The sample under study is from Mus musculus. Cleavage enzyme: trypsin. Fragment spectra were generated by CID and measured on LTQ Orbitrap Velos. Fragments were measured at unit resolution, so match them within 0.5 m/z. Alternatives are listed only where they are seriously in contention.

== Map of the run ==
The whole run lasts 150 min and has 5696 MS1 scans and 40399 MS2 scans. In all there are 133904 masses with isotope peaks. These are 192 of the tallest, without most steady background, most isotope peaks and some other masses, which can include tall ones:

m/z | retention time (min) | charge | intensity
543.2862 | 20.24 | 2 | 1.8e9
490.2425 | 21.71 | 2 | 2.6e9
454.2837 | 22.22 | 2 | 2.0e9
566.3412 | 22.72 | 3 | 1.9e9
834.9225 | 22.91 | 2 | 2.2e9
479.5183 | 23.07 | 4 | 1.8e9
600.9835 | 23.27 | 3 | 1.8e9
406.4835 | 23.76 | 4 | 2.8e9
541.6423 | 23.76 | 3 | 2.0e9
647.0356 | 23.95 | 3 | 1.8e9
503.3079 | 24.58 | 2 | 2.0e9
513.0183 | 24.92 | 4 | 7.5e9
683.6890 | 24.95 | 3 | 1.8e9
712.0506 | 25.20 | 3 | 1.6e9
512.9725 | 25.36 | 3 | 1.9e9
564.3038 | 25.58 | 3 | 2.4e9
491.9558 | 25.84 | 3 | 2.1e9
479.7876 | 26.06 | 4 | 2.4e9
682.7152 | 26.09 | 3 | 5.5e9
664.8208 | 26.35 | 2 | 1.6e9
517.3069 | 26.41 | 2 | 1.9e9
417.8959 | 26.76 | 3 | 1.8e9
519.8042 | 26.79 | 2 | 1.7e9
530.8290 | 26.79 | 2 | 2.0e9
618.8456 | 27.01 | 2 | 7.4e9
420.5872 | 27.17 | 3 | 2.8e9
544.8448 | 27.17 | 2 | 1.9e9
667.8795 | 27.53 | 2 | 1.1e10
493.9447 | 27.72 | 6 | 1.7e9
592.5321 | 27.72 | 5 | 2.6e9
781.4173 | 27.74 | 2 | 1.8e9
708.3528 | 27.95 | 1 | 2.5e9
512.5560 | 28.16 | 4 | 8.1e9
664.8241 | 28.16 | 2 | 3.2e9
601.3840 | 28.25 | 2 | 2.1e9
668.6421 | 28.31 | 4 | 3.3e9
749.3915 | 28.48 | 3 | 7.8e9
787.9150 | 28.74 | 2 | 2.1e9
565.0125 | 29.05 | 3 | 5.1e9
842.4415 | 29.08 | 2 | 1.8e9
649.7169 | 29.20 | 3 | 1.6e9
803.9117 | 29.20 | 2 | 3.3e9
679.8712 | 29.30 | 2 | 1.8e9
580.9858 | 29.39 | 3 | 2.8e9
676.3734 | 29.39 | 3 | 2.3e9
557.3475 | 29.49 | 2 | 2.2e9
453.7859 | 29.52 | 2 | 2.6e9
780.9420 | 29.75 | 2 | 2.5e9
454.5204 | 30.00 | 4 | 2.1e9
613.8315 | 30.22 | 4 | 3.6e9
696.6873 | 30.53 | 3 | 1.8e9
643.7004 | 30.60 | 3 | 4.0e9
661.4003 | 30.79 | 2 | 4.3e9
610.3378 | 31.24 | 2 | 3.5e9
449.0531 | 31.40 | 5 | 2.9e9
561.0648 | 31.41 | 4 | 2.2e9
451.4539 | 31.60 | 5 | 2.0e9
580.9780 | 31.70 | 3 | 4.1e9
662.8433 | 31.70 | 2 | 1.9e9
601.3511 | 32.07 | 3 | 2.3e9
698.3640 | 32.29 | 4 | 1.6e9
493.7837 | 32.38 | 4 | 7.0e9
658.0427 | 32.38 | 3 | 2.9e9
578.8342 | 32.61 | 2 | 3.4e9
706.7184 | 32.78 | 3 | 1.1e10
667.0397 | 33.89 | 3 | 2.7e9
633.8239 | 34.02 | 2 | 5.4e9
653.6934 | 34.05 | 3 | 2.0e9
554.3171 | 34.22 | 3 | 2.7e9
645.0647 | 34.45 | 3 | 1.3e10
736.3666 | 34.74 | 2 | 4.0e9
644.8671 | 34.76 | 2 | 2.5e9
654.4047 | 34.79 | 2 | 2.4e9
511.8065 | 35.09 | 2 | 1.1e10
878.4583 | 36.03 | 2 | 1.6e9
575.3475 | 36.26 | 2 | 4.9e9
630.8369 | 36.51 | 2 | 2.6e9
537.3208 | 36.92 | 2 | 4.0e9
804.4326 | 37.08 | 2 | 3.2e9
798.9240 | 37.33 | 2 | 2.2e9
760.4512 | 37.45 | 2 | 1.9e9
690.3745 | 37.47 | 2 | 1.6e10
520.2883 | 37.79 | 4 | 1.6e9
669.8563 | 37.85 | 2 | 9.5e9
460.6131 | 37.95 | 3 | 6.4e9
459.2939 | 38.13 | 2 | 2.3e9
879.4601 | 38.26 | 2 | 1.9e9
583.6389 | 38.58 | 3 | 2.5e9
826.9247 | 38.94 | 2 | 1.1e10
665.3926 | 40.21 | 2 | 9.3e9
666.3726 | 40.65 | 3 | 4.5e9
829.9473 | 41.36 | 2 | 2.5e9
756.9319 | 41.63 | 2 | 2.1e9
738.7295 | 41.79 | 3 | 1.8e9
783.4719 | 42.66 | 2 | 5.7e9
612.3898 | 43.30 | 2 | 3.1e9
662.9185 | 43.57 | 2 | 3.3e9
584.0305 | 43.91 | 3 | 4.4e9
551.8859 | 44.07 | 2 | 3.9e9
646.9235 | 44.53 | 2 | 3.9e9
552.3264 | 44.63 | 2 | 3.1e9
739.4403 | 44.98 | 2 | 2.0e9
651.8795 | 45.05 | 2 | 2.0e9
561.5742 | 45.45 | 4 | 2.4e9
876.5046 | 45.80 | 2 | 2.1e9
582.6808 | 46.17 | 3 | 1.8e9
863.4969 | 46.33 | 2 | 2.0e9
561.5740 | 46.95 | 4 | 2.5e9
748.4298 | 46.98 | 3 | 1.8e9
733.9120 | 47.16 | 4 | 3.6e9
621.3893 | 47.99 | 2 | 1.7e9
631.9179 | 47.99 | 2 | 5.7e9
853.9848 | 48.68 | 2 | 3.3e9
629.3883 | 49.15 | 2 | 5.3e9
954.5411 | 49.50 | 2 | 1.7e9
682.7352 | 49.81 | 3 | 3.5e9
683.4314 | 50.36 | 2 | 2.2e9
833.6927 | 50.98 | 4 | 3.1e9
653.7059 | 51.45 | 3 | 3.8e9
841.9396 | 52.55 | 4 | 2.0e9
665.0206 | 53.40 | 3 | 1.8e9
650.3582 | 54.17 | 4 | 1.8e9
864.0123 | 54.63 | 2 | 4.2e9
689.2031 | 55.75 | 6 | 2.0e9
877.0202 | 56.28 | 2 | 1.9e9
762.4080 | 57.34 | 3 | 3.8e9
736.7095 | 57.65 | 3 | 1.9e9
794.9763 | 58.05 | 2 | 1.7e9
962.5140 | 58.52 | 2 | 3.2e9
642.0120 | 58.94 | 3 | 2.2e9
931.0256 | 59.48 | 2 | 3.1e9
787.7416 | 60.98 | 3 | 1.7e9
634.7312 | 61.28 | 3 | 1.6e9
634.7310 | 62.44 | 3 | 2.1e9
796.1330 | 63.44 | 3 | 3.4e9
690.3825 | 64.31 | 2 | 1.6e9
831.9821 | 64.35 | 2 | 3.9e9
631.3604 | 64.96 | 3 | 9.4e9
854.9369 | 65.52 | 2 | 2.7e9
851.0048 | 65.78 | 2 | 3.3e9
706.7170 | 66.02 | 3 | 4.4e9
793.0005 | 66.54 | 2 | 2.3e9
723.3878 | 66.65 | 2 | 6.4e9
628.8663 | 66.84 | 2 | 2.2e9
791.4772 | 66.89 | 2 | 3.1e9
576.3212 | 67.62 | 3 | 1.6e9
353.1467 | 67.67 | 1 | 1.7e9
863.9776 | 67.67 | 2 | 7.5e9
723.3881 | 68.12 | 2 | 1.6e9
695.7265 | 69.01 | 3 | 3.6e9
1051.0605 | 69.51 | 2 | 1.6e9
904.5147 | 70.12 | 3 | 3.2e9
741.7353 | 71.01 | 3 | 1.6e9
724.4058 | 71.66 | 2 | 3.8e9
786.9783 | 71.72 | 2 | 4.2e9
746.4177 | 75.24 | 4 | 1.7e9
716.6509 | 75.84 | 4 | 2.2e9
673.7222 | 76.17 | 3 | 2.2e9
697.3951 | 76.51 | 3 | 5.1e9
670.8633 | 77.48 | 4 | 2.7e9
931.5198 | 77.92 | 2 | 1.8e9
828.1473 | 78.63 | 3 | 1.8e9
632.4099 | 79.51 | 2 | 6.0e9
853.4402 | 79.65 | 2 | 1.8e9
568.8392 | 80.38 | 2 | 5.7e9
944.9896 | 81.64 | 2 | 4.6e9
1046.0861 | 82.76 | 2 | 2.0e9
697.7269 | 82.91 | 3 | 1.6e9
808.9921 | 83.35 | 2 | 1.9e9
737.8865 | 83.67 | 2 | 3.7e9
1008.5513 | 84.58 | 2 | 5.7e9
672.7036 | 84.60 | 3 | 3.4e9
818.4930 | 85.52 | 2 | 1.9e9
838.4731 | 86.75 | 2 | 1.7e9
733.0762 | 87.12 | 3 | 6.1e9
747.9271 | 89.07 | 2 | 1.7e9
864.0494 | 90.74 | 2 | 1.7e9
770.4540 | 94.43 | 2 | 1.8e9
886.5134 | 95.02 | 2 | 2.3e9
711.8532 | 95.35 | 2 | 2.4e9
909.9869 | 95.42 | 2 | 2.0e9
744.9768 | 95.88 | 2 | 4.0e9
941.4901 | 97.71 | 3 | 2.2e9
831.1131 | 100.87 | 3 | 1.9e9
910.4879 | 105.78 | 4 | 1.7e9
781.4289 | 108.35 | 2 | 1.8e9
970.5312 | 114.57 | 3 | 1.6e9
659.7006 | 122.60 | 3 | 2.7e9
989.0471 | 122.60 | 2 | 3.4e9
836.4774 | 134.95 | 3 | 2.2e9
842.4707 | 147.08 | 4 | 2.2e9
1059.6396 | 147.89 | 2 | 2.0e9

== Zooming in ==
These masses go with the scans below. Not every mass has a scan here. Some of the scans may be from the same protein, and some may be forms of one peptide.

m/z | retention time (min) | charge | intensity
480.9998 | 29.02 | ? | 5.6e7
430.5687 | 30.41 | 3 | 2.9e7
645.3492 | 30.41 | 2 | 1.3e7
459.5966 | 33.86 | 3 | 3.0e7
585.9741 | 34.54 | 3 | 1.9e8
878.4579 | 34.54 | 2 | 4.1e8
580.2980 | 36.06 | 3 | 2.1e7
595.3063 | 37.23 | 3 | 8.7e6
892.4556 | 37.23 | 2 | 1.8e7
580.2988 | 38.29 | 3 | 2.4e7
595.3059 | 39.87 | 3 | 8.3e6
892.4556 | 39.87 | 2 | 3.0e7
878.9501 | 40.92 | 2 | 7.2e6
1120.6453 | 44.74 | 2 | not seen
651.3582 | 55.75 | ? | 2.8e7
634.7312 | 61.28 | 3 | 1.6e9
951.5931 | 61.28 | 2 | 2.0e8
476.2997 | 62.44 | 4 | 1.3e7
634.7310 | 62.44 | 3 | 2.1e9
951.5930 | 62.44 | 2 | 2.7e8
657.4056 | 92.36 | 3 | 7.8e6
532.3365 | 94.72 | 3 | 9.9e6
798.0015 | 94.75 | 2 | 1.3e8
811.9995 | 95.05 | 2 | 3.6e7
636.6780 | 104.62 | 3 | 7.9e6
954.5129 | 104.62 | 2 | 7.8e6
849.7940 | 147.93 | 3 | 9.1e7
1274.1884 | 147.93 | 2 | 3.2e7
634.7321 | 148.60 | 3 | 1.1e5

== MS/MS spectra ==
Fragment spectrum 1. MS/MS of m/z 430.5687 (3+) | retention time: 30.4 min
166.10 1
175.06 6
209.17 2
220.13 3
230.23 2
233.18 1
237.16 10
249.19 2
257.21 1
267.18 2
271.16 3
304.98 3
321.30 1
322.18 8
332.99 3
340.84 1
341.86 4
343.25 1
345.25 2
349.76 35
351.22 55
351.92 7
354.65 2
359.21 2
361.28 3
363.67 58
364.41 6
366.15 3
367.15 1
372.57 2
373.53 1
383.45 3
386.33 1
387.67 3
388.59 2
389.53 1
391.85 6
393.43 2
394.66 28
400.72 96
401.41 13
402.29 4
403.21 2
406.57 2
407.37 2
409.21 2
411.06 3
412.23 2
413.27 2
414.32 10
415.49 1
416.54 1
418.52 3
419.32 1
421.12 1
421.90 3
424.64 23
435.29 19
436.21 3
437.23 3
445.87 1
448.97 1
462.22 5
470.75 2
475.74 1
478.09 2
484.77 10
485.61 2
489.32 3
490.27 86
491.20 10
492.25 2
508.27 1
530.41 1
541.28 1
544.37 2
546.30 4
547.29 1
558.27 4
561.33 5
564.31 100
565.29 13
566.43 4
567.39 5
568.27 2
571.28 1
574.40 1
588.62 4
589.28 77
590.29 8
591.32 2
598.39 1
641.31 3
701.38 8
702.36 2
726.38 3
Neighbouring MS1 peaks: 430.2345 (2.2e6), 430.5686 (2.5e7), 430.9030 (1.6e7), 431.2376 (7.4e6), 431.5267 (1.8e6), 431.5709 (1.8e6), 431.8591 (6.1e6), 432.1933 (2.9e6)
Peptide candidates:
  [TMT6plex]-MEVHELFR - 99%
Source protein: Long-chain-fatty-acid--CoA ligase 1 (Acsl1, P41216)
Annotation: 175.06 is y1 | 322.18 is y2 | 351.22 is y5²⁺ | 361.28 is b1 | 363.67 is b4²⁺ | 400.72 is y6²⁺ | 424.64 is p-H2O³⁺ | 435.29 is y3 | 436.21 is y3 iso1 | 462.22 is a2 | 484.77 is b6²⁺ | 490.27 is b2 | 491.20 is b2 iso1 | 558.27 is b7²⁺ | 561.33 is a3 | 564.31 is y4 | 565.29 is y4 iso1 | 589.28 is b3 | 590.29 is b3 iso1 | 701.38 is y5 | 702.36 is y5 iso1 | 726.38 is b4

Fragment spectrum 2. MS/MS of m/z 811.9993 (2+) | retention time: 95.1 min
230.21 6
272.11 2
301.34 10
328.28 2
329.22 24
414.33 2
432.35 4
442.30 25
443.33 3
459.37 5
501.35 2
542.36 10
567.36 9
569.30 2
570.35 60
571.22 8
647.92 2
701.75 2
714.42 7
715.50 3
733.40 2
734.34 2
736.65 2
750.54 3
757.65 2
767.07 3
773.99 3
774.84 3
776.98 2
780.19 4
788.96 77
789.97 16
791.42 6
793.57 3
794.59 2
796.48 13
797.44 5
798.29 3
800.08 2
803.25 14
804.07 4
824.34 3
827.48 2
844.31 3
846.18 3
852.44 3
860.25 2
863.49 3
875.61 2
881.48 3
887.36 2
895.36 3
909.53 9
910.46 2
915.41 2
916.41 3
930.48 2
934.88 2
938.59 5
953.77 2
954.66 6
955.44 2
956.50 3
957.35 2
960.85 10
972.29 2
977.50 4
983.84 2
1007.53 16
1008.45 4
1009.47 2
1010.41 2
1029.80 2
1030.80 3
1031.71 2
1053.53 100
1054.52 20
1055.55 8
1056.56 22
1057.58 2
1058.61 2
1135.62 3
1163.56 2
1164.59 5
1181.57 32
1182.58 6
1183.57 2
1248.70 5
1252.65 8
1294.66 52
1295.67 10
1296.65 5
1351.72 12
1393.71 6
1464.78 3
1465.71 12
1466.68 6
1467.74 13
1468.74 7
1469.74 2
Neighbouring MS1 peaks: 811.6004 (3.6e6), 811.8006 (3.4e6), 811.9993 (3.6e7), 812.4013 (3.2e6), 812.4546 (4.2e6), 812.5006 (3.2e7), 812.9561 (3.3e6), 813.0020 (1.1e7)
Peptide candidates:
  [TMT6plex]-VLQPT[Formyl]IFPVVPR - 90%
Source protein: Long-chain-fatty-acid--CoA ligase 1 (Acsl1, P41216)
Annotation: 272.11 is y2 | 301.34 is a1 | 329.22 is b1 | 442.30 is b2 | 443.33 is b2 iso1 | 542.36 is a3 | 567.36 is y5 | 570.35 is b3 | 571.22 is b3 iso1 | 714.42 is y6 | 715.50 is y6 iso1 | 796.48 is b5 | 797.44 is b5 iso1 | 803.25 is p-H2O²⁺ | 827.48 is y7 | 881.48 is a6 | 909.53 is b6 | 910.46 is b6 iso1 | 938.59 is y8-H2O | 956.50 is y8 | 957.35 is y8 iso1 | 1053.53 is y9 | 1054.52 is y9 iso1 | 1056.56 is b7 | 1057.58 is b7 iso1 | 1135.62 is b8-H2O | 1163.56 is y10-H2O | 1164.59 is y10-NH3 | 1181.57 is y10 | 1182.58 is y10 iso1 | 1252.65 is b9 | 1294.66 is y11 | 1295.67 is y11 iso1 | 1351.72 is b10

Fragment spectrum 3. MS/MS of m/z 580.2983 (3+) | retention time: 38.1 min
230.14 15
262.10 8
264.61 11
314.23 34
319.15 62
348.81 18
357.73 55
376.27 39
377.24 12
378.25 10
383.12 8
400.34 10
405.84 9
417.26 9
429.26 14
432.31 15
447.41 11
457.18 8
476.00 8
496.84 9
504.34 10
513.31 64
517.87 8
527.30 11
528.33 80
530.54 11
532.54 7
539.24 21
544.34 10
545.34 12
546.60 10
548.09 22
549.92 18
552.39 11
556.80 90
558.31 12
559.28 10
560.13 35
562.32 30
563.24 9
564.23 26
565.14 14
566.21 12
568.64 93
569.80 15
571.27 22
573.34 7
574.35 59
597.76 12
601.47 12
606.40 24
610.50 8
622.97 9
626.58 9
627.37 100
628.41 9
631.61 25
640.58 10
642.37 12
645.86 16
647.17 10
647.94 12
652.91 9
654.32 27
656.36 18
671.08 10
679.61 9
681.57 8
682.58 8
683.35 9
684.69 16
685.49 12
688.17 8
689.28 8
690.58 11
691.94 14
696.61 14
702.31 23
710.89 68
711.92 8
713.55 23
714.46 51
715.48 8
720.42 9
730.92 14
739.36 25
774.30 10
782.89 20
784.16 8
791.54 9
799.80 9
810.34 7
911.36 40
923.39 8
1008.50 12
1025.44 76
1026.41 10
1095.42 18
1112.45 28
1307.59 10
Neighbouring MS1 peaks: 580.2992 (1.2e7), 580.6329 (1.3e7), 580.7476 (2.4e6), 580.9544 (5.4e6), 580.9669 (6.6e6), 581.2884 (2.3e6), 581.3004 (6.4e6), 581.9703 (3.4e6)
Peptide candidates:
  [TMT6plex]-GIQVSNN[Ammonia-loss]GPC[Nethylmaleimide]LGSR - 55%
  [TMT6plex]-GIQVSN[Ammonia-loss]NGPC[Nethylmaleimide]LGSR - 15%
Too few site-determining ions to place the modification firmly.
Source protein: Long-chain-fatty-acid--CoA ligase 1 (Acsl1, P41216), if the peptide is right
Annotation for the first candidate: 262.10 is y2 | 314.23 is b4²⁺ | 319.15 is y3 | 357.73 is b5²⁺ | 400.34 is b2 | 432.31 is y4 | 513.31 is y9²⁺ | 528.33 is b3 | 556.80 is y10²⁺ | 574.35 is p-H2O³⁺ | 606.40 is y11²⁺ | 627.37 is b4 | 628.41 is b4 iso1 | 654.32 is b10²⁺ | 710.89 is b11²⁺ | 714.46 is b5 | 715.48 is b5 iso1 | 739.36 is b12²⁺ or y6-H2O | 782.89 is b13²⁺ | 810.34 is b6-H2O | 911.36 is y8 | 1025.44 is y9 | 1026.41 is y9 iso1 | 1112.45 is y10 | 1307.59 is b10

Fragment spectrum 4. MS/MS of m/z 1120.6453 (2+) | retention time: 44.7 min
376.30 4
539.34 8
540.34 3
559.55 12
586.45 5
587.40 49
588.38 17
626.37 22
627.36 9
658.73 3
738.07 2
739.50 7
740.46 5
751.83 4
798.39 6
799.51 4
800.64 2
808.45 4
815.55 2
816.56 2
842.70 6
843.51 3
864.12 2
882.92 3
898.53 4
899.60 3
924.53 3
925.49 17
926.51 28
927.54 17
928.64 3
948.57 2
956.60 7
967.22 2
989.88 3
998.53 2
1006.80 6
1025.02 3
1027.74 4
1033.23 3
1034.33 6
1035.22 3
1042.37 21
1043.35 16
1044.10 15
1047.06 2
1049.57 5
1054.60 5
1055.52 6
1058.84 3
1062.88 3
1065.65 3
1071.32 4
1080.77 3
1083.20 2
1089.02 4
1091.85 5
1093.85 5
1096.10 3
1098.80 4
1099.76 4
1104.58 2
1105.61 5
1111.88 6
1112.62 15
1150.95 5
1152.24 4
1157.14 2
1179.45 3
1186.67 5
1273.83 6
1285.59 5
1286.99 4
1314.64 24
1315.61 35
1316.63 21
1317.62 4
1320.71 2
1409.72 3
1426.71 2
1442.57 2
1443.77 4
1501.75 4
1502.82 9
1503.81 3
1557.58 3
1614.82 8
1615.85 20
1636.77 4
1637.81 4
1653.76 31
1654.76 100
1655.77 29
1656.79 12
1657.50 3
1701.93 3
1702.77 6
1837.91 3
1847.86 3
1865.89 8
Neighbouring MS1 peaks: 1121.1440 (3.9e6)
Peptide candidates:
  [TMT6plex]-K[TMT6plex]PNQPYEWISYK[TMT6plex] - 99%
Source protein: Long-chain-fatty-acid--CoA ligase 1 (Acsl1, P41216)
Annotation: 376.30 is y1 | 539.34 is y2 | 540.34 is y2 iso1 | 559.55 is a1 | 587.40 is b1 | 588.38 is b1 iso1 | 626.37 is y3 | 627.36 is y3 iso1 | 739.50 is y4 | 798.39 is b3 | 799.51 is b3 iso1 | 898.53 is a4 | 925.49 is y5 | 926.51 is b4 | 927.54 is b4 iso1 | 1054.60 is y6 | 1112.62 is p-NH3²⁺ | 1186.67 is b6 | 1314.64 is y8 | 1315.61 is b7 | 1316.63 is b7 iso1 | 1501.75 is b8 | 1614.82 is b9 | 1636.77 is y11-NH3 | 1637.81 is y11-NH3 iso1 | 1653.76 is y11 | 1701.93 is b10 | 1847.86 is b11-NH3

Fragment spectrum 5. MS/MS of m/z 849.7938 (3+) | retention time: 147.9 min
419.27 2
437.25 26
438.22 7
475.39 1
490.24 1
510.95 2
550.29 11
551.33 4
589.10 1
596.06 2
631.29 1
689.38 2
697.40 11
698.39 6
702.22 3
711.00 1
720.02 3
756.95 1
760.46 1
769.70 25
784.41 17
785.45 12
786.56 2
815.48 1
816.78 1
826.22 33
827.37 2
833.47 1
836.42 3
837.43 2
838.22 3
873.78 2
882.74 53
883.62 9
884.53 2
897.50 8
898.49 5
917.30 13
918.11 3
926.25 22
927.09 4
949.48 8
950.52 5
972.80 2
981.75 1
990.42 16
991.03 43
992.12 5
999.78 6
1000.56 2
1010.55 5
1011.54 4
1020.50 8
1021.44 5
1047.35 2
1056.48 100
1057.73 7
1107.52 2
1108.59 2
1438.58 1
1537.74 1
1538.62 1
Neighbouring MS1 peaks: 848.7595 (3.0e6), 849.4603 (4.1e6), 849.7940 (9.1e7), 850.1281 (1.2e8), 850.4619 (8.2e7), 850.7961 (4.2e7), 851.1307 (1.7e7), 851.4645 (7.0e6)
Peptide candidates:
  [TMT6plex]-ATESAFIASTDDVLISFLPLAH - 99%
Source protein: Long-chain-fatty-acid--CoA ligase 1 (Acsl1, P41216)
Annotation: 437.25 is y4 | 438.22 is y4 iso1 | 550.29 is y5 | 551.33 is y5 iso1 | 689.38 is b5 | 697.40 is y6 | 698.39 is y6 iso1 | 720.02 is b12²⁺ | 769.70 is b13²⁺ | 784.41 is y7 | 826.22 is b14²⁺ | 836.42 is b6 | 837.43 is b6 iso1 | 882.74 is b15²⁺ | 897.50 is y8 | 898.49 is y8 iso1 | 926.25 is b16²⁺ | 949.48 is b7 | 950.52 is b7 iso1 | 990.42 is b17-H2O²⁺ | 1010.55 is y9 | 1011.54 is y9 iso1 | 1020.50 is b8 | 1021.44 is b8 iso1 | 1056.48 is b18²⁺ | 1537.74 is b13 | 1538.62 is b13 iso1

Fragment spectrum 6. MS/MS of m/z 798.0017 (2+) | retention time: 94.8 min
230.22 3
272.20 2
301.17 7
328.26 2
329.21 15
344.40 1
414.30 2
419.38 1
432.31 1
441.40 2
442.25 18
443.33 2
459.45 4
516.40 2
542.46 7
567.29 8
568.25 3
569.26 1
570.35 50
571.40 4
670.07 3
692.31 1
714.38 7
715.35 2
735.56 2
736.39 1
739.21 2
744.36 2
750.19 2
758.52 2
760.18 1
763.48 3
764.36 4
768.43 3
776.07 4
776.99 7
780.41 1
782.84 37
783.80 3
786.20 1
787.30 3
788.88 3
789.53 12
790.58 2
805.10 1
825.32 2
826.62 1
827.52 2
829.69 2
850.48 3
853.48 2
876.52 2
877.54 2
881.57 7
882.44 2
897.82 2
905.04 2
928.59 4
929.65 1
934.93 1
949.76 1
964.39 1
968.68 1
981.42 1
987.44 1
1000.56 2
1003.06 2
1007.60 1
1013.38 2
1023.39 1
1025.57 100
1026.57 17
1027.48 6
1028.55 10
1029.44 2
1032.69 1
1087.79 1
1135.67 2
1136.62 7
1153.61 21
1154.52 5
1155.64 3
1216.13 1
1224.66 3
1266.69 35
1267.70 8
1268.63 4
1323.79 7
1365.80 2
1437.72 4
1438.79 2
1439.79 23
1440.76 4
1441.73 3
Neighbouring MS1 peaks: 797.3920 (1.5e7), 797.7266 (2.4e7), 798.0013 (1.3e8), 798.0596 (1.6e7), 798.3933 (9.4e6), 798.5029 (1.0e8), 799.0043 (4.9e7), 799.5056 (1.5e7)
Relative to scan 2, this peptide measures about 28.00 Da lighter. Shared peaks include scan 2's b1, b2, b3, y5, y6 and y7. Shifted by that mass: that scan's b5 to 768.43, b6 to 881.57, b7 to 1028.55, b9 to 1224.66, b10 to 1323.79.
Peptide candidates:
  [TMT6plex]-VLQPTIFPVVPR - 99%
Source protein: Long-chain-fatty-acid--CoA ligase 1 (Acsl1, P41216)
Annotation: 301.17 is a1 | 329.21 is b1 | 442.25 is b2 | 443.33 is b2 iso1 | 542.46 is a3 | 567.29 is y5 | 568.25 is y5 iso1 | 570.35 is b3 | 571.40 is b3 iso1 | 714.38 is y6 | 715.35 is y6 iso1 | 768.43 is b5 | 788.88 is p-H2O²⁺ | 827.52 is y7 | 853.48 is a6 | 881.57 is b6 | 882.44 is b6 iso1 | 928.59 is y8 | 929.65 is y8 iso1 | 1025.57 is y9 | 1026.57 is y9 iso1 | 1028.55 is b7 | 1029.44 is b7 iso1 | 1136.62 is y10-NH3 | 1153.61 is y10 | 1154.52 is y10 iso1 | 1224.66 is b9 | 1266.69 is y11 | 1267.70 is y11 iso1 | 1323.79 is b10

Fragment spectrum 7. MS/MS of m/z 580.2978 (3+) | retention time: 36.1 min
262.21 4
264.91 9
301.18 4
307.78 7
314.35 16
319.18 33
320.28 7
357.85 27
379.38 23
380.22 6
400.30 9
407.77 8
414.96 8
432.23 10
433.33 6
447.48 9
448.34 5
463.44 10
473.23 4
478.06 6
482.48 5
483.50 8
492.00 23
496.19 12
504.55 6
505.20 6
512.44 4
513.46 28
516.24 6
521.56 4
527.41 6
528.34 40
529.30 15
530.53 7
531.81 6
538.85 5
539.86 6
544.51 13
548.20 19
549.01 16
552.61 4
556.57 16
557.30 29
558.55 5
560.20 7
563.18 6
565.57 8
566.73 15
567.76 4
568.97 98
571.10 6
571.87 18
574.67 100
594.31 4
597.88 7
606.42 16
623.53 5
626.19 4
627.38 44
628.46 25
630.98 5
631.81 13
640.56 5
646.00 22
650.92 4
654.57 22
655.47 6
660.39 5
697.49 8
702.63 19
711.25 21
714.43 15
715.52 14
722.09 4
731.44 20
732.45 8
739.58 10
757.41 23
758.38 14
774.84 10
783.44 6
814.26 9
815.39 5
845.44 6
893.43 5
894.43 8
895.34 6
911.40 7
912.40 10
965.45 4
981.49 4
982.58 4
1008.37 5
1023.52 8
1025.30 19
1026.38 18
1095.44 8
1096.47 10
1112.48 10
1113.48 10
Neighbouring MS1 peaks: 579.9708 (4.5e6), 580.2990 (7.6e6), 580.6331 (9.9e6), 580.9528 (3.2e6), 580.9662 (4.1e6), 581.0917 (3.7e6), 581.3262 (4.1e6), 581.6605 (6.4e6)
Peptide candidates:
  [TMT6plex]-GIQVSNN[Ammonia-loss]GPC[Nethylmaleimide]LGSR - 65%
  [TMT6plex]-GIQVSN[Ammonia-loss]NGPC[Nethylmaleimide]LGSR - 10%
Too few site-determining ions to place the modification firmly.
Source protein: Long-chain-fatty-acid--CoA ligase 1 (Acsl1, P41216), if the peptide is right
Annotation for the first candidate: 262.21 is y2 | 301.18 is y3-H2O | 319.18 is y3 | 379.38 is y6²⁺ | 400.30 is b2 | 407.77 is y7²⁺ | 432.23 is y4 | 463.44 is b7²⁺ | 492.00 is b8²⁺ | 513.46 is y9²⁺ | 528.34 is b3 | 529.30 is b3 iso1 | 574.67 is p-H2O³⁺ | 606.42 is y11²⁺ | 627.38 is b4 | 654.57 is b10²⁺ | 660.39 is y5 | 714.43 is b5 | 739.58 is b12²⁺ | 757.41 is y6 | 758.38 is y6 iso1 | 814.26 is y7 | 815.39 is y7 iso1 | 893.43 is y8-H2O | 894.43 is y8-NH3 | 911.40 is y8 | 982.58 is b8 | 1112.48 is y10

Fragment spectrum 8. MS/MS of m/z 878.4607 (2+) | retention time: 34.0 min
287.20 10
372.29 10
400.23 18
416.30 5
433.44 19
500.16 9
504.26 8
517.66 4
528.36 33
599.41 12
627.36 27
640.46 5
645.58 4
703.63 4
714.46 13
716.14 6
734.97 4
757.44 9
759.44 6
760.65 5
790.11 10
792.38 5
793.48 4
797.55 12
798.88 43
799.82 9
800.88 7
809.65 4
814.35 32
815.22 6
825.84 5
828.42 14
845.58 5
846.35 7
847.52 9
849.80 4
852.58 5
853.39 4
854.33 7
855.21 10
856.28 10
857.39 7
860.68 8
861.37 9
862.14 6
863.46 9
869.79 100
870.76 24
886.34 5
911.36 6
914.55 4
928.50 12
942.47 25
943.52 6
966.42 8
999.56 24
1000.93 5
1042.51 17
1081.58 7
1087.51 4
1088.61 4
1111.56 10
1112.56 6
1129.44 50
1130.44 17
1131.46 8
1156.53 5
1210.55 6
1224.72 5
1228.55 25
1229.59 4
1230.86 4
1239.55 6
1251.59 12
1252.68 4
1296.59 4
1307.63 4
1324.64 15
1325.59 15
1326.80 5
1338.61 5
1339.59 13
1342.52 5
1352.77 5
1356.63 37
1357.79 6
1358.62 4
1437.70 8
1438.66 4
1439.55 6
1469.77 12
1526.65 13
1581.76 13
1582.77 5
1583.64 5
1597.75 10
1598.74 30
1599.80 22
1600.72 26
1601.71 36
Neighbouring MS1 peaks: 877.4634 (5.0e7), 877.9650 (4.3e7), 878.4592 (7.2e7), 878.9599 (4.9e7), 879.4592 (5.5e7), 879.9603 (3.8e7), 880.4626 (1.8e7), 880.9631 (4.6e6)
Peptide candidates:
  [TMT6plex]-GIQVSNNGPC[Nethylmaleimide]LGSR - 99%
Source protein: Long-chain-fatty-acid--CoA ligase 1 (Acsl1, P41216)
Annotation: 287.20 is b1 | 372.29 is a2 | 400.23 is b2 | 528.36 is b3 | 599.41 is a4 | 627.36 is b4 | 714.46 is b5 | 757.44 is y6 | 814.35 is y7 | 815.22 is y7 iso1 | 828.42 is b6 | 869.79 is p-H2O²⁺ | 911.36 is y8-NH3 | 914.55 is a7 | 928.50 is y8 | 942.47 is b7 | 943.52 is b7 iso1 | 999.56 is b8 | 1042.51 is y9 | 1111.56 is y10-H2O | 1112.56 is y10-H2O iso1 | 1129.44 is y10 | 1130.44 is y10 iso1 | 1210.55 is y11-H2O | 1228.55 is y11 | 1229.59 is y11 iso1 | 1296.59 is a10 | 1307.63 is b10-NH3 | 1324.64 is b10 | 1325.59 is b10 iso1 | 1338.61 is y12-H2O | 1339.59 is y12-NH3 | 1356.63 is y12 | 1357.79 is y12 iso1 | 1437.70 is b11 | 1438.66 is b11 iso1 | 1469.77 is y13 | 1581.76 is b13 | 1582.77 is b13 iso1

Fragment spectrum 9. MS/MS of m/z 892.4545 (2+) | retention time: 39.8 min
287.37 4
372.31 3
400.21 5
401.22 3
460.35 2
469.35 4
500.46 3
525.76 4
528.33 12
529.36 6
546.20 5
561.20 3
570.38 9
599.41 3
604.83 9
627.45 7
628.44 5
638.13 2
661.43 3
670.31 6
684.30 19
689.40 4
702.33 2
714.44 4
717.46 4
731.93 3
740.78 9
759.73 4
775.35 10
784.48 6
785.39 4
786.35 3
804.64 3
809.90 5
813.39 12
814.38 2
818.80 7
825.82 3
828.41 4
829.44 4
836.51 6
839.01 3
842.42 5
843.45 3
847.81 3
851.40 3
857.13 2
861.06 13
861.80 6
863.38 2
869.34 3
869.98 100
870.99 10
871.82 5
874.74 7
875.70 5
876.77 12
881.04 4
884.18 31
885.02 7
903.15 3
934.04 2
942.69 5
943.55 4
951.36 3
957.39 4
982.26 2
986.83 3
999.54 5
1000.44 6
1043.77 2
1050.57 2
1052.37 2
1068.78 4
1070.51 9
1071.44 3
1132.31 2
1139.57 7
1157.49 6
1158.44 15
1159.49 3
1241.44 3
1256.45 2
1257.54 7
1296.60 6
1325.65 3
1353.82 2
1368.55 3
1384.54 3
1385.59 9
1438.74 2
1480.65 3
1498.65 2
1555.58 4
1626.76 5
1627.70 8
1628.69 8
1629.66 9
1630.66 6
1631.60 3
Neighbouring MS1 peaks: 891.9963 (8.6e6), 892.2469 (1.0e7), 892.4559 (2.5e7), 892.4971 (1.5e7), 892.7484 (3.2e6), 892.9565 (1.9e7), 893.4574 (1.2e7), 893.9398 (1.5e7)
Relative to scan 8, this peptide measures about 27.99 Da heavier. The peaks in common include that scan's b1, b2, b3, b4, b5, b6, b7 and b8. Moved by the same mass: that scan's y7 to 842.42, y9 to 1070.51, y10 to 1157.49, y12 to 1384.54.
Peptide candidates:
  [TMT6plex]-GIQVSNNGPC[Nethylmaleimide]LGS[Formyl]R - 85%
Source protein: Long-chain-fatty-acid--CoA ligase 1 (Acsl1, P41216)
Annotation: 287.37 is b1 | 372.31 is a2 | 400.21 is b2 | 460.35 is y4 | 500.46 is a3 | 528.33 is b3 | 570.38 is y10-H2O²⁺ | 599.41 is a4 | 627.45 is b4 | 670.31 is y5-H2O | 684.30 is y12-H2O²⁺ or y12-NH3²⁺ | 714.44 is b5 | 740.78 is y13-H2O²⁺ or y13-NH3²⁺ | 828.41 is b6 | 842.42 is y7 | 843.45 is y7 iso1 | 942.69 is b7 | 999.54 is b8 | 1070.51 is y9 | 1071.44 is y9 iso1 | 1139.57 is y10-H2O | 1157.49 is y10 | 1384.54 is y12

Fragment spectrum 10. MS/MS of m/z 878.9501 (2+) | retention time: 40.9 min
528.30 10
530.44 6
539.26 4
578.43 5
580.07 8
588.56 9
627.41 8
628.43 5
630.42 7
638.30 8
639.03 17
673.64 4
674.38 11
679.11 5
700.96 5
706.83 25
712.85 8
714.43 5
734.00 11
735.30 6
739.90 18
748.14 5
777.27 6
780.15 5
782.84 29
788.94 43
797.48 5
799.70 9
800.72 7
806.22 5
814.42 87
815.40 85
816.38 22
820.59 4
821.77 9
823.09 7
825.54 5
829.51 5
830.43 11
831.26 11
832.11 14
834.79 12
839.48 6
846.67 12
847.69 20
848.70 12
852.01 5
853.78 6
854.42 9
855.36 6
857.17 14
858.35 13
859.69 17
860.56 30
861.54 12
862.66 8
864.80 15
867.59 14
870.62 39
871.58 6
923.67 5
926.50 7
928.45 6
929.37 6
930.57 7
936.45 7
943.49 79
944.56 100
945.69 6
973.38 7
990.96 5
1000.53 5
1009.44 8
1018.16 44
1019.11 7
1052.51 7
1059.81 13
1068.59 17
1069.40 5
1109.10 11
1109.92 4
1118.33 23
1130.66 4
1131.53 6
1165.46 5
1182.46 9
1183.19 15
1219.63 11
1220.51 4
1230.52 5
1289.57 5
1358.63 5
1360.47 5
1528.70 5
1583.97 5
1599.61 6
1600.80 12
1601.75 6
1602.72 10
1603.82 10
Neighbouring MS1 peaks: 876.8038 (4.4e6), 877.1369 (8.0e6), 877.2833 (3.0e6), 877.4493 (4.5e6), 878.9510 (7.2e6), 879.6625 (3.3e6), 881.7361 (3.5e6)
Against scan 8, the neutral mass is about 0.98 Da heavier. The peaks in common include scan 8's b3, b4, b5 and y7.
Peptide candidates:
  [TMT6plex]-GIQVSNN[Deamidated]GPC[Nethylmaleimide]LGSR - 95%
Source protein: Long-chain-fatty-acid--CoA ligase 1 (Acsl1, P41216)
Annotation: 528.30 is b3 | 627.41 is b4 | 714.43 is b5 | 814.42 is y7 | 926.50 is b7-NH3 | 943.49 is b7 | 1000.53 is b8

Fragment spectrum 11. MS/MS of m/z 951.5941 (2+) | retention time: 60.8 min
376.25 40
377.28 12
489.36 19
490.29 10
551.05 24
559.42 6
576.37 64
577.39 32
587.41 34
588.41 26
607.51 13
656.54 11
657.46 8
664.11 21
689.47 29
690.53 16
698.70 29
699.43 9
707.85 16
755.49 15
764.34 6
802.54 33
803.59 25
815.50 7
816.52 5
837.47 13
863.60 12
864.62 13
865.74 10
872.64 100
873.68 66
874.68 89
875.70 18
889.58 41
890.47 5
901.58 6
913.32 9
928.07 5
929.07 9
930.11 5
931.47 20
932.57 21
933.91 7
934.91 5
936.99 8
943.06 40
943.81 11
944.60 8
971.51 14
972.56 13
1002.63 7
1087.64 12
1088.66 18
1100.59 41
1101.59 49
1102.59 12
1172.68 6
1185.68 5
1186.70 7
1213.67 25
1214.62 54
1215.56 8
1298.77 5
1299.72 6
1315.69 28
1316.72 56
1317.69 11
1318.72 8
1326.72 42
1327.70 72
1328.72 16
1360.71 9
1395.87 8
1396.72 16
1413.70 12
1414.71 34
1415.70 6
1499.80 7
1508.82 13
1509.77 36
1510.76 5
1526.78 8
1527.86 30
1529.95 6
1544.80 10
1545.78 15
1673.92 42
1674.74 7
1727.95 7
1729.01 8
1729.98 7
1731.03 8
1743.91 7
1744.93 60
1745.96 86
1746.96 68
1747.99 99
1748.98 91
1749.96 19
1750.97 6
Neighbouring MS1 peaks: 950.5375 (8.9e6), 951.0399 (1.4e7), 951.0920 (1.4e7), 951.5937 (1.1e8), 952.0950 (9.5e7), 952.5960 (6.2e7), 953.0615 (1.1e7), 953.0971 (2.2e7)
Peptide candidates:
  [TMT6plex]-K[TMT6plex]C[Nethylmaleimide]GVEIISLK[TMT6plex] - 99%
Source protein: Long-chain-fatty-acid--CoA ligase 1 (Acsl1, P41216)
Annotation: 376.25 is y1 | 377.28 is y1 iso1 | 489.36 is y2 | 576.37 is y3 | 577.39 is y3 iso1 | 587.41 is b1 | 607.51 is b6²⁺ | 664.11 is b7²⁺ | 689.47 is y4 | 690.53 is y4 iso1 | 802.54 is y5 | 815.50 is b2 | 872.64 is b3 | 873.68 is b3 iso1 | 931.47 is y6 | 971.51 is b4 | 1087.64 is y8 | 1100.59 is b5 | 1185.68 is a6 | 1213.67 is b6 | 1315.69 is y9 | 1326.72 is b7 | 1395.87 is b8-H2O | 1396.72 is b8-NH3 | 1413.70 is b8 | 1508.82 is b9-H2O | 1526.78 is b9

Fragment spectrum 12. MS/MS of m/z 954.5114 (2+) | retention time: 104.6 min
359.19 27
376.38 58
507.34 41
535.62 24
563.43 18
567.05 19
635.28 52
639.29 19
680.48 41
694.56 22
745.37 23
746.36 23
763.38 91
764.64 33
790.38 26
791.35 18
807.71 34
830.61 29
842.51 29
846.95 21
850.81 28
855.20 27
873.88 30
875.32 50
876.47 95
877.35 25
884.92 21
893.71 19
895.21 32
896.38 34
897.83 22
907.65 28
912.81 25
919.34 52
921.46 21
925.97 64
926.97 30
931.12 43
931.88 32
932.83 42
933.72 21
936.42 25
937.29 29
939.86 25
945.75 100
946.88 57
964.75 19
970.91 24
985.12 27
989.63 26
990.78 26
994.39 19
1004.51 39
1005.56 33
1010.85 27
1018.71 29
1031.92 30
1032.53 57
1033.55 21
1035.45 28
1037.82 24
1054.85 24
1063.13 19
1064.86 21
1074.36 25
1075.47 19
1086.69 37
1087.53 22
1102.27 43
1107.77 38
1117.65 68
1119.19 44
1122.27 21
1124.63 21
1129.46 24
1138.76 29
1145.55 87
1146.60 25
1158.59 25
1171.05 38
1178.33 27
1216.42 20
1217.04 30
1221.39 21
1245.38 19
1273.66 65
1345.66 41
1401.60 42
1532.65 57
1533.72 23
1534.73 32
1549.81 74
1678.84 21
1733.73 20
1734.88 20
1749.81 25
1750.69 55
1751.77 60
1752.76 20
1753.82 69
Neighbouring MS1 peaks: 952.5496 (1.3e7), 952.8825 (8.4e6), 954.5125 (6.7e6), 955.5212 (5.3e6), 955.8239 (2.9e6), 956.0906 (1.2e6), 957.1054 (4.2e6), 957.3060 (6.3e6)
Peptide candidates:
  [TMT6plex]-EGFC[Nethylmaleimide]QLLQQMK[TMT6plex] - 99%
Source protein: Phosphatidylinositol 3,4,5-trisphosphate 5-phosphatase 1 (Inpp5d, Q9ES52)
Annotation: 359.19 is b1 | 376.38 is y1 | 507.34 is y2 | 635.28 is y3 | 745.37 is y4-H2O | 763.38 is y4 | 791.35 is b4 | 876.47 is y5 | 877.35 is y5 iso1 | 919.34 is b5 | 945.75 is p-H2O²⁺ | 989.63 is y6 | 1032.53 is b6 | 1033.55 is b6 iso1 | 1117.65 is y7 | 1145.55 is b7 | 1146.60 is b7 iso1 | 1273.66 is b8 | 1345.66 is y8 | 1401.60 is b9 | 1532.65 is b10 | 1533.72 is b10 iso1 | 1549.81 is y10

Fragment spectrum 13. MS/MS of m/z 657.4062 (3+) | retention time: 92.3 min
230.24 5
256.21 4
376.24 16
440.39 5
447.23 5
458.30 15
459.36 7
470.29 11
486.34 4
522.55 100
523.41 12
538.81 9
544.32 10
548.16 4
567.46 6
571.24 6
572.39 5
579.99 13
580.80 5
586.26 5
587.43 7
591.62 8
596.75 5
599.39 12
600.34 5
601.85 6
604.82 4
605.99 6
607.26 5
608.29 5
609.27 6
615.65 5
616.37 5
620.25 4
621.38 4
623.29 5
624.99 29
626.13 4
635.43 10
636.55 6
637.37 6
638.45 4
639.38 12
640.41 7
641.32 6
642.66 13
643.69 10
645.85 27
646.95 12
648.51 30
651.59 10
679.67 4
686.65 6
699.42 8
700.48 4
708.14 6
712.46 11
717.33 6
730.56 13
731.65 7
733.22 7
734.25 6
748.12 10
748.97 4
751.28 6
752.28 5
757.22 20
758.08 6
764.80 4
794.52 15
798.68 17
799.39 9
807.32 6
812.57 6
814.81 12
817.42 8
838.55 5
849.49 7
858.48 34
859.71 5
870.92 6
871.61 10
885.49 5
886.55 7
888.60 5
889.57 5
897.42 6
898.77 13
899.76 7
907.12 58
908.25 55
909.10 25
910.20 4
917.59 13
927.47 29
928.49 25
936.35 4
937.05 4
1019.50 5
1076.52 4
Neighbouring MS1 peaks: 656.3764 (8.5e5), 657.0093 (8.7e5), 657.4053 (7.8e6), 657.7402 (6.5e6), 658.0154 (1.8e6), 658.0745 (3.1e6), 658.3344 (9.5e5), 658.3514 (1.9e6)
Peptide candidates:
  [TMT6plex]-LDQLIDFYK[TMT6plex]K[TMT6plex] - 98%
Source protein: Phosphatidylinositol 3,4,5-trisphosphate 5-phosphatase 1 (Inpp5d, Q9ES52)
Annotation: 376.24 is y1 | 458.30 is b2 | 522.55 is y4²⁺ | 579.99 is y5²⁺ | 586.26 is b3 | 651.59 is p-H2O³⁺ | 699.42 is b4 | 700.48 is b4 iso1 | 748.12 is y8-H2O²⁺ | 757.22 is y8²⁺ | 794.52 is b5-H2O | 812.57 is b5 | 814.81 is y9²⁺ | 927.47 is b6

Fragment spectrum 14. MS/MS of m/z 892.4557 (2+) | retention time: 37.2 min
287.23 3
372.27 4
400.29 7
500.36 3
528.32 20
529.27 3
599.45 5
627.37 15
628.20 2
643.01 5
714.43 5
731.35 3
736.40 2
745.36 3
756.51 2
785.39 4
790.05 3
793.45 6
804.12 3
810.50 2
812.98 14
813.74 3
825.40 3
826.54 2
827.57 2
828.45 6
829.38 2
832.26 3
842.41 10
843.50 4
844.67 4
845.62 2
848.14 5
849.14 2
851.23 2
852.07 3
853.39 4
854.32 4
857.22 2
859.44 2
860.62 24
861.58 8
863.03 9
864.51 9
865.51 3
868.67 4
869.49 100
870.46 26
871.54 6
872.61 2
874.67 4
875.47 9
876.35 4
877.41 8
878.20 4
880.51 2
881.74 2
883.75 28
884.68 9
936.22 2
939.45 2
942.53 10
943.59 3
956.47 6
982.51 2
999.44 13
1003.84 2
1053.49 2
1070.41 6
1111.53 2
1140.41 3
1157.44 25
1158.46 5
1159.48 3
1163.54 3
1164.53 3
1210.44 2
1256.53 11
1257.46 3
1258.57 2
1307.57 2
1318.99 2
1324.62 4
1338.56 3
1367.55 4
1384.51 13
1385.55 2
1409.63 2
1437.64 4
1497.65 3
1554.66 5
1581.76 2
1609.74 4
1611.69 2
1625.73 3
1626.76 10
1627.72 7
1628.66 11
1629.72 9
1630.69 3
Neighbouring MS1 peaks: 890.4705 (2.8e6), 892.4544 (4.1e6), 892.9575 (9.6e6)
The same precursor as scan 9, but 3 min earlier. Recurring here: that scan's b5, b6, b7, b8, y7, y9, y10 and y12.
Peptide candidates:
  [TMT6plex]-GIQVSNNGPC[Nethylmaleimide]LGS[Formyl]R - 85%
Source protein: Long-chain-fatty-acid--CoA ligase 1 (Acsl1, P41216)
Annotation: 287.23 is b1 | 372.27 is a2 | 400.29 is b2 | 500.36 is a3 | 528.32 is b3 | 529.27 is b3 iso1 | 599.45 is a4 | 627.37 is b4 | 628.20 is b4 iso1 | 714.43 is b5 | 785.39 is y6 | 825.40 is y7-NH3 | 828.45 is b6 | 829.38 is b6 iso1 | 842.41 is y7 | 843.50 is y7 iso1 | 883.75 is p-H2O²⁺ | 939.45 is y8-NH3 | 942.53 is b7 | 943.59 is b7 iso1 | 956.47 is y8 | 982.51 is b8-NH3 | 999.44 is b8 | 1053.49 is y9-NH3 | 1070.41 is y9 | 1140.41 is y10-NH3 | 1157.44 is y10 | 1158.46 is y10 iso1 | 1256.53 is y11 | 1257.46 is y11 iso1 | 1307.57 is b10-NH3 | 1324.62 is b10 | 1367.55 is y12-NH3 | 1384.51 is y12 | 1385.55 is y12 iso1 | 1437.64 is b11 | 1497.65 is y13 | 1609.74 is b13

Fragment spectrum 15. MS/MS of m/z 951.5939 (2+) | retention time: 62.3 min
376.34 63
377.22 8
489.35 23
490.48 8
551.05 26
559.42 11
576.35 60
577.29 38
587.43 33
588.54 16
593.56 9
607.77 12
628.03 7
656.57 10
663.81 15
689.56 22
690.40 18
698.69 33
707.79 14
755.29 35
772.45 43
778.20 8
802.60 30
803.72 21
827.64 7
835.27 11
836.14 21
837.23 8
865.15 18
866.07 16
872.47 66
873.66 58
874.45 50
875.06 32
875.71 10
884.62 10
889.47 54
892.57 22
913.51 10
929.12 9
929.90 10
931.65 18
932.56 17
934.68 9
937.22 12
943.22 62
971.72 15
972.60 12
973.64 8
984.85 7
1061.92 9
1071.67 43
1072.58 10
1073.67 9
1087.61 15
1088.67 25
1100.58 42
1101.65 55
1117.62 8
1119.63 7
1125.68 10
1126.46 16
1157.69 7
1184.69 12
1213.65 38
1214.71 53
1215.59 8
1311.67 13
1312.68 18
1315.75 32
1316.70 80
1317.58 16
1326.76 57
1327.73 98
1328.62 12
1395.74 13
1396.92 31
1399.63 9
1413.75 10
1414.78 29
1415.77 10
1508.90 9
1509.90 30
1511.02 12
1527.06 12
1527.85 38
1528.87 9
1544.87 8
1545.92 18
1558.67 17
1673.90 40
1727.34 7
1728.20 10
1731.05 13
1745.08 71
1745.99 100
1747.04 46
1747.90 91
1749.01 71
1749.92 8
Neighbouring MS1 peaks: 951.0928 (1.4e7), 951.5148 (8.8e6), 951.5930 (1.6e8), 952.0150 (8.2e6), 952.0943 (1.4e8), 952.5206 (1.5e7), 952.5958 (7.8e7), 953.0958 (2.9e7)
The same precursor as scan 11, but 2 min later. The peaks in common include that scan's y1, y2, y3, y4, y5, y6, y8 and y9.
Peptide candidates:
  [TMT6plex]-K[TMT6plex]C[Nethylmaleimide]GVEIISLK[TMT6plex] - 99%
Source protein: Long-chain-fatty-acid--CoA ligase 1 (Acsl1, P41216)
Annotation: 376.34 is y1 | 377.22 is y1 iso1 | 489.35 is y2 | 490.48 is y2 iso1 | 559.42 is a1 | 576.35 is y3 | 587.43 is b1 | 588.54 is b1 iso1 | 689.56 is y4 | 802.60 is y5 | 872.47 is b3 | 931.65 is y6 | 1087.61 is y8 | 1100.58 is b5 | 1213.65 is b6 | 1315.75 is y9 | 1326.76 is b7 | 1395.74 is b8-H2O | 1413.75 is b8 | 1508.90 is b9-H2O

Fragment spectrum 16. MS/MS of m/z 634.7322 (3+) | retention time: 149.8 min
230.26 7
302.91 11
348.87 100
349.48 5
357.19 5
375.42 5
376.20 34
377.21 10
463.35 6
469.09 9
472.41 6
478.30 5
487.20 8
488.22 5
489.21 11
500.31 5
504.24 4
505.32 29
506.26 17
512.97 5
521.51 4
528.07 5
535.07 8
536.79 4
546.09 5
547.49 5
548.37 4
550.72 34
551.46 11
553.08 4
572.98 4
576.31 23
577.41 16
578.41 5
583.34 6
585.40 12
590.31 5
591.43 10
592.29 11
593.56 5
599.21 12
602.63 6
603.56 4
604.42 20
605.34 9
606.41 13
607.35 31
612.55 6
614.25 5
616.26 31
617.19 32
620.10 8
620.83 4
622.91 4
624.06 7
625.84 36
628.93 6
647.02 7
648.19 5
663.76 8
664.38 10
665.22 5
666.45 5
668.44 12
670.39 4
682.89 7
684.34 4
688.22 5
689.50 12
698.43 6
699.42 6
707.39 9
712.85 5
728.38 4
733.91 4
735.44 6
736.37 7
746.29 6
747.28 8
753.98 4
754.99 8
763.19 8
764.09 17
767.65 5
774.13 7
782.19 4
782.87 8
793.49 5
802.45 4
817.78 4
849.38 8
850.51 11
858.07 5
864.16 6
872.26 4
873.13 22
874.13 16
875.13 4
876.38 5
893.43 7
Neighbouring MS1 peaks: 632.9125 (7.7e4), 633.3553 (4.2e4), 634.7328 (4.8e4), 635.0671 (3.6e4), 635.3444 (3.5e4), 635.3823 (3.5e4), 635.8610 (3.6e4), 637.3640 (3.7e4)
Same neutral mass as scan 11, at another charge, but 89 min later. Recurring here: scan 11's b6²⁺, b7²⁺, y1, y2, y3, y4 and y5.
Peptide candidates:
  [TMT6plex]-K[TMT6plex]C[Nethylmaleimide]GVEIISLK[TMT6plex] - 95%
Source protein: Long-chain-fatty-acid--CoA ligase 1 (Acsl1, P41216)
Annotation: 376.20 is y1 | 377.21 is y1 iso1 | 489.21 is y2 | 550.72 is b5²⁺ | 576.31 is y3 | 607.35 is b6²⁺ | 664.38 is b7²⁺ | 689.50 is y4 | 707.39 is b8²⁺ | 764.09 is b9²⁺ | 802.45 is y5

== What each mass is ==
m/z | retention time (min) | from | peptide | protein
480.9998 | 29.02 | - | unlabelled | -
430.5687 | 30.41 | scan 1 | [TMT6plex]-MEVHELFR | Acsl1
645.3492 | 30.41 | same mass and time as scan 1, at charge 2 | [TMT6plex]-MEVHELFR | Acsl1
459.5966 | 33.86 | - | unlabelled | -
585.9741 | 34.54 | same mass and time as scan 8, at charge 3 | [TMT6plex]-GIQVSNNGPC[Nethylmaleimide]LGSR | Acsl1
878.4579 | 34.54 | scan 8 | [TMT6plex]-GIQVSNNGPC[Nethylmaleimide]LGSR | Acsl1
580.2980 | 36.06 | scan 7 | [TMT6plex]-GIQVSNN[Ammonia-loss]GPC[Nethylmaleimide]LGSR (uncertain) | Acsl1, if the peptide is right
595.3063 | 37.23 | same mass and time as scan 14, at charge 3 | [TMT6plex]-GIQVSNNGPC[Nethylmaleimide]LGS[Formyl]R | Acsl1
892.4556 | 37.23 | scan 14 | [TMT6plex]-GIQVSNNGPC[Nethylmaleimide]LGS[Formyl]R | Acsl1
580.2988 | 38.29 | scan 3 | [TMT6plex]-GIQVSNN[Ammonia-loss]GPC[Nethylmaleimide]LGSR (uncertain) | Acsl1, if the peptide is right
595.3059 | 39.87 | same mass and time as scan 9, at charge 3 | [TMT6plex]-GIQVSNNGPC[Nethylmaleimide]LGS[Formyl]R | Acsl1
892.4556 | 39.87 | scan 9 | [TMT6plex]-GIQVSNNGPC[Nethylmaleimide]LGS[Formyl]R | Acsl1
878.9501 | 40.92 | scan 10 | [TMT6plex]-GIQVSNN[Deamidated]GPC[Nethylmaleimide]LGSR | Acsl1
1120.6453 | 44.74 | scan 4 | [TMT6plex]-K[TMT6plex]PNQPYEWISYK[TMT6plex] | Acsl1
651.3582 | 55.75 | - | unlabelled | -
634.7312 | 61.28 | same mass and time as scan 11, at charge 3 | [TMT6plex]-K[TMT6plex]C[Nethylmaleimide]GVEIISLK[TMT6plex] | Acsl1
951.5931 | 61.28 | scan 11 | [TMT6plex]-K[TMT6plex]C[Nethylmaleimide]GVEIISLK[TMT6plex] | Acsl1
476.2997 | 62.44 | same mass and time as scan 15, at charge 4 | [TMT6plex]-K[TMT6plex]C[Nethylmaleimide]GVEIISLK[TMT6plex] | Acsl1
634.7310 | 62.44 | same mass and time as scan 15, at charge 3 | [TMT6plex]-K[TMT6plex]C[Nethylmaleimide]GVEIISLK[TMT6plex] | Acsl1
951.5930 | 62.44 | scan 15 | [TMT6plex]-K[TMT6plex]C[Nethylmaleimide]GVEIISLK[TMT6plex] | Acsl1
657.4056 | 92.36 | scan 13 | [TMT6plex]-LDQLIDFYK[TMT6plex]K[TMT6plex] | Inpp5d
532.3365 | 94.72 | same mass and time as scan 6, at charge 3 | [TMT6plex]-VLQPTIFPVVPR | Acsl1
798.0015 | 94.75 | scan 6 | [TMT6plex]-VLQPTIFPVVPR | Acsl1
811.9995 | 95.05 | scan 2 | [TMT6plex]-VLQPT[Formyl]IFPVVPR | Acsl1
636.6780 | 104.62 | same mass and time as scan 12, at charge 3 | [TMT6plex]-EGFC[Nethylmaleimide]QLLQQMK[TMT6plex] | Inpp5d
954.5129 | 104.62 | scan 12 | [TMT6plex]-EGFC[Nethylmaleimide]QLLQQMK[TMT6plex] | Inpp5d
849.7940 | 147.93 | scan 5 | [TMT6plex]-ATESAFIASTDDVLISFLPLAH | Acsl1
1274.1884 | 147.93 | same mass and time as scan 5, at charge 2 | [TMT6plex]-ATESAFIASTDDVLISFLPLAH | Acsl1
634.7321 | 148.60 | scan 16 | [TMT6plex]-K[TMT6plex]C[Nethylmaleimide]GVEIISLK[TMT6plex] | Acsl1

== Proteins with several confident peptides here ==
- Scans 1, 2, 4, 5, 6, 8, 9, 10, 11, 14, 15 and 16: 6 peptides of Long-chain-fatty-acid--CoA ligase 1 (Acsl1, P41216). These scans cover residues 1-8, 100-125, 241-250, 304-325 and 358-369 of its 699 residues. Scans 3 and 7 may belong here too.
- Scans 12 and 13: 2 peptides of Phosphatidylinositol 3,4,5-trisphosphate 5-phosphatase 1 (Inpp5d, Q9ES52). These scans cover residues 82-91 and 385-395 of its 1191 residues.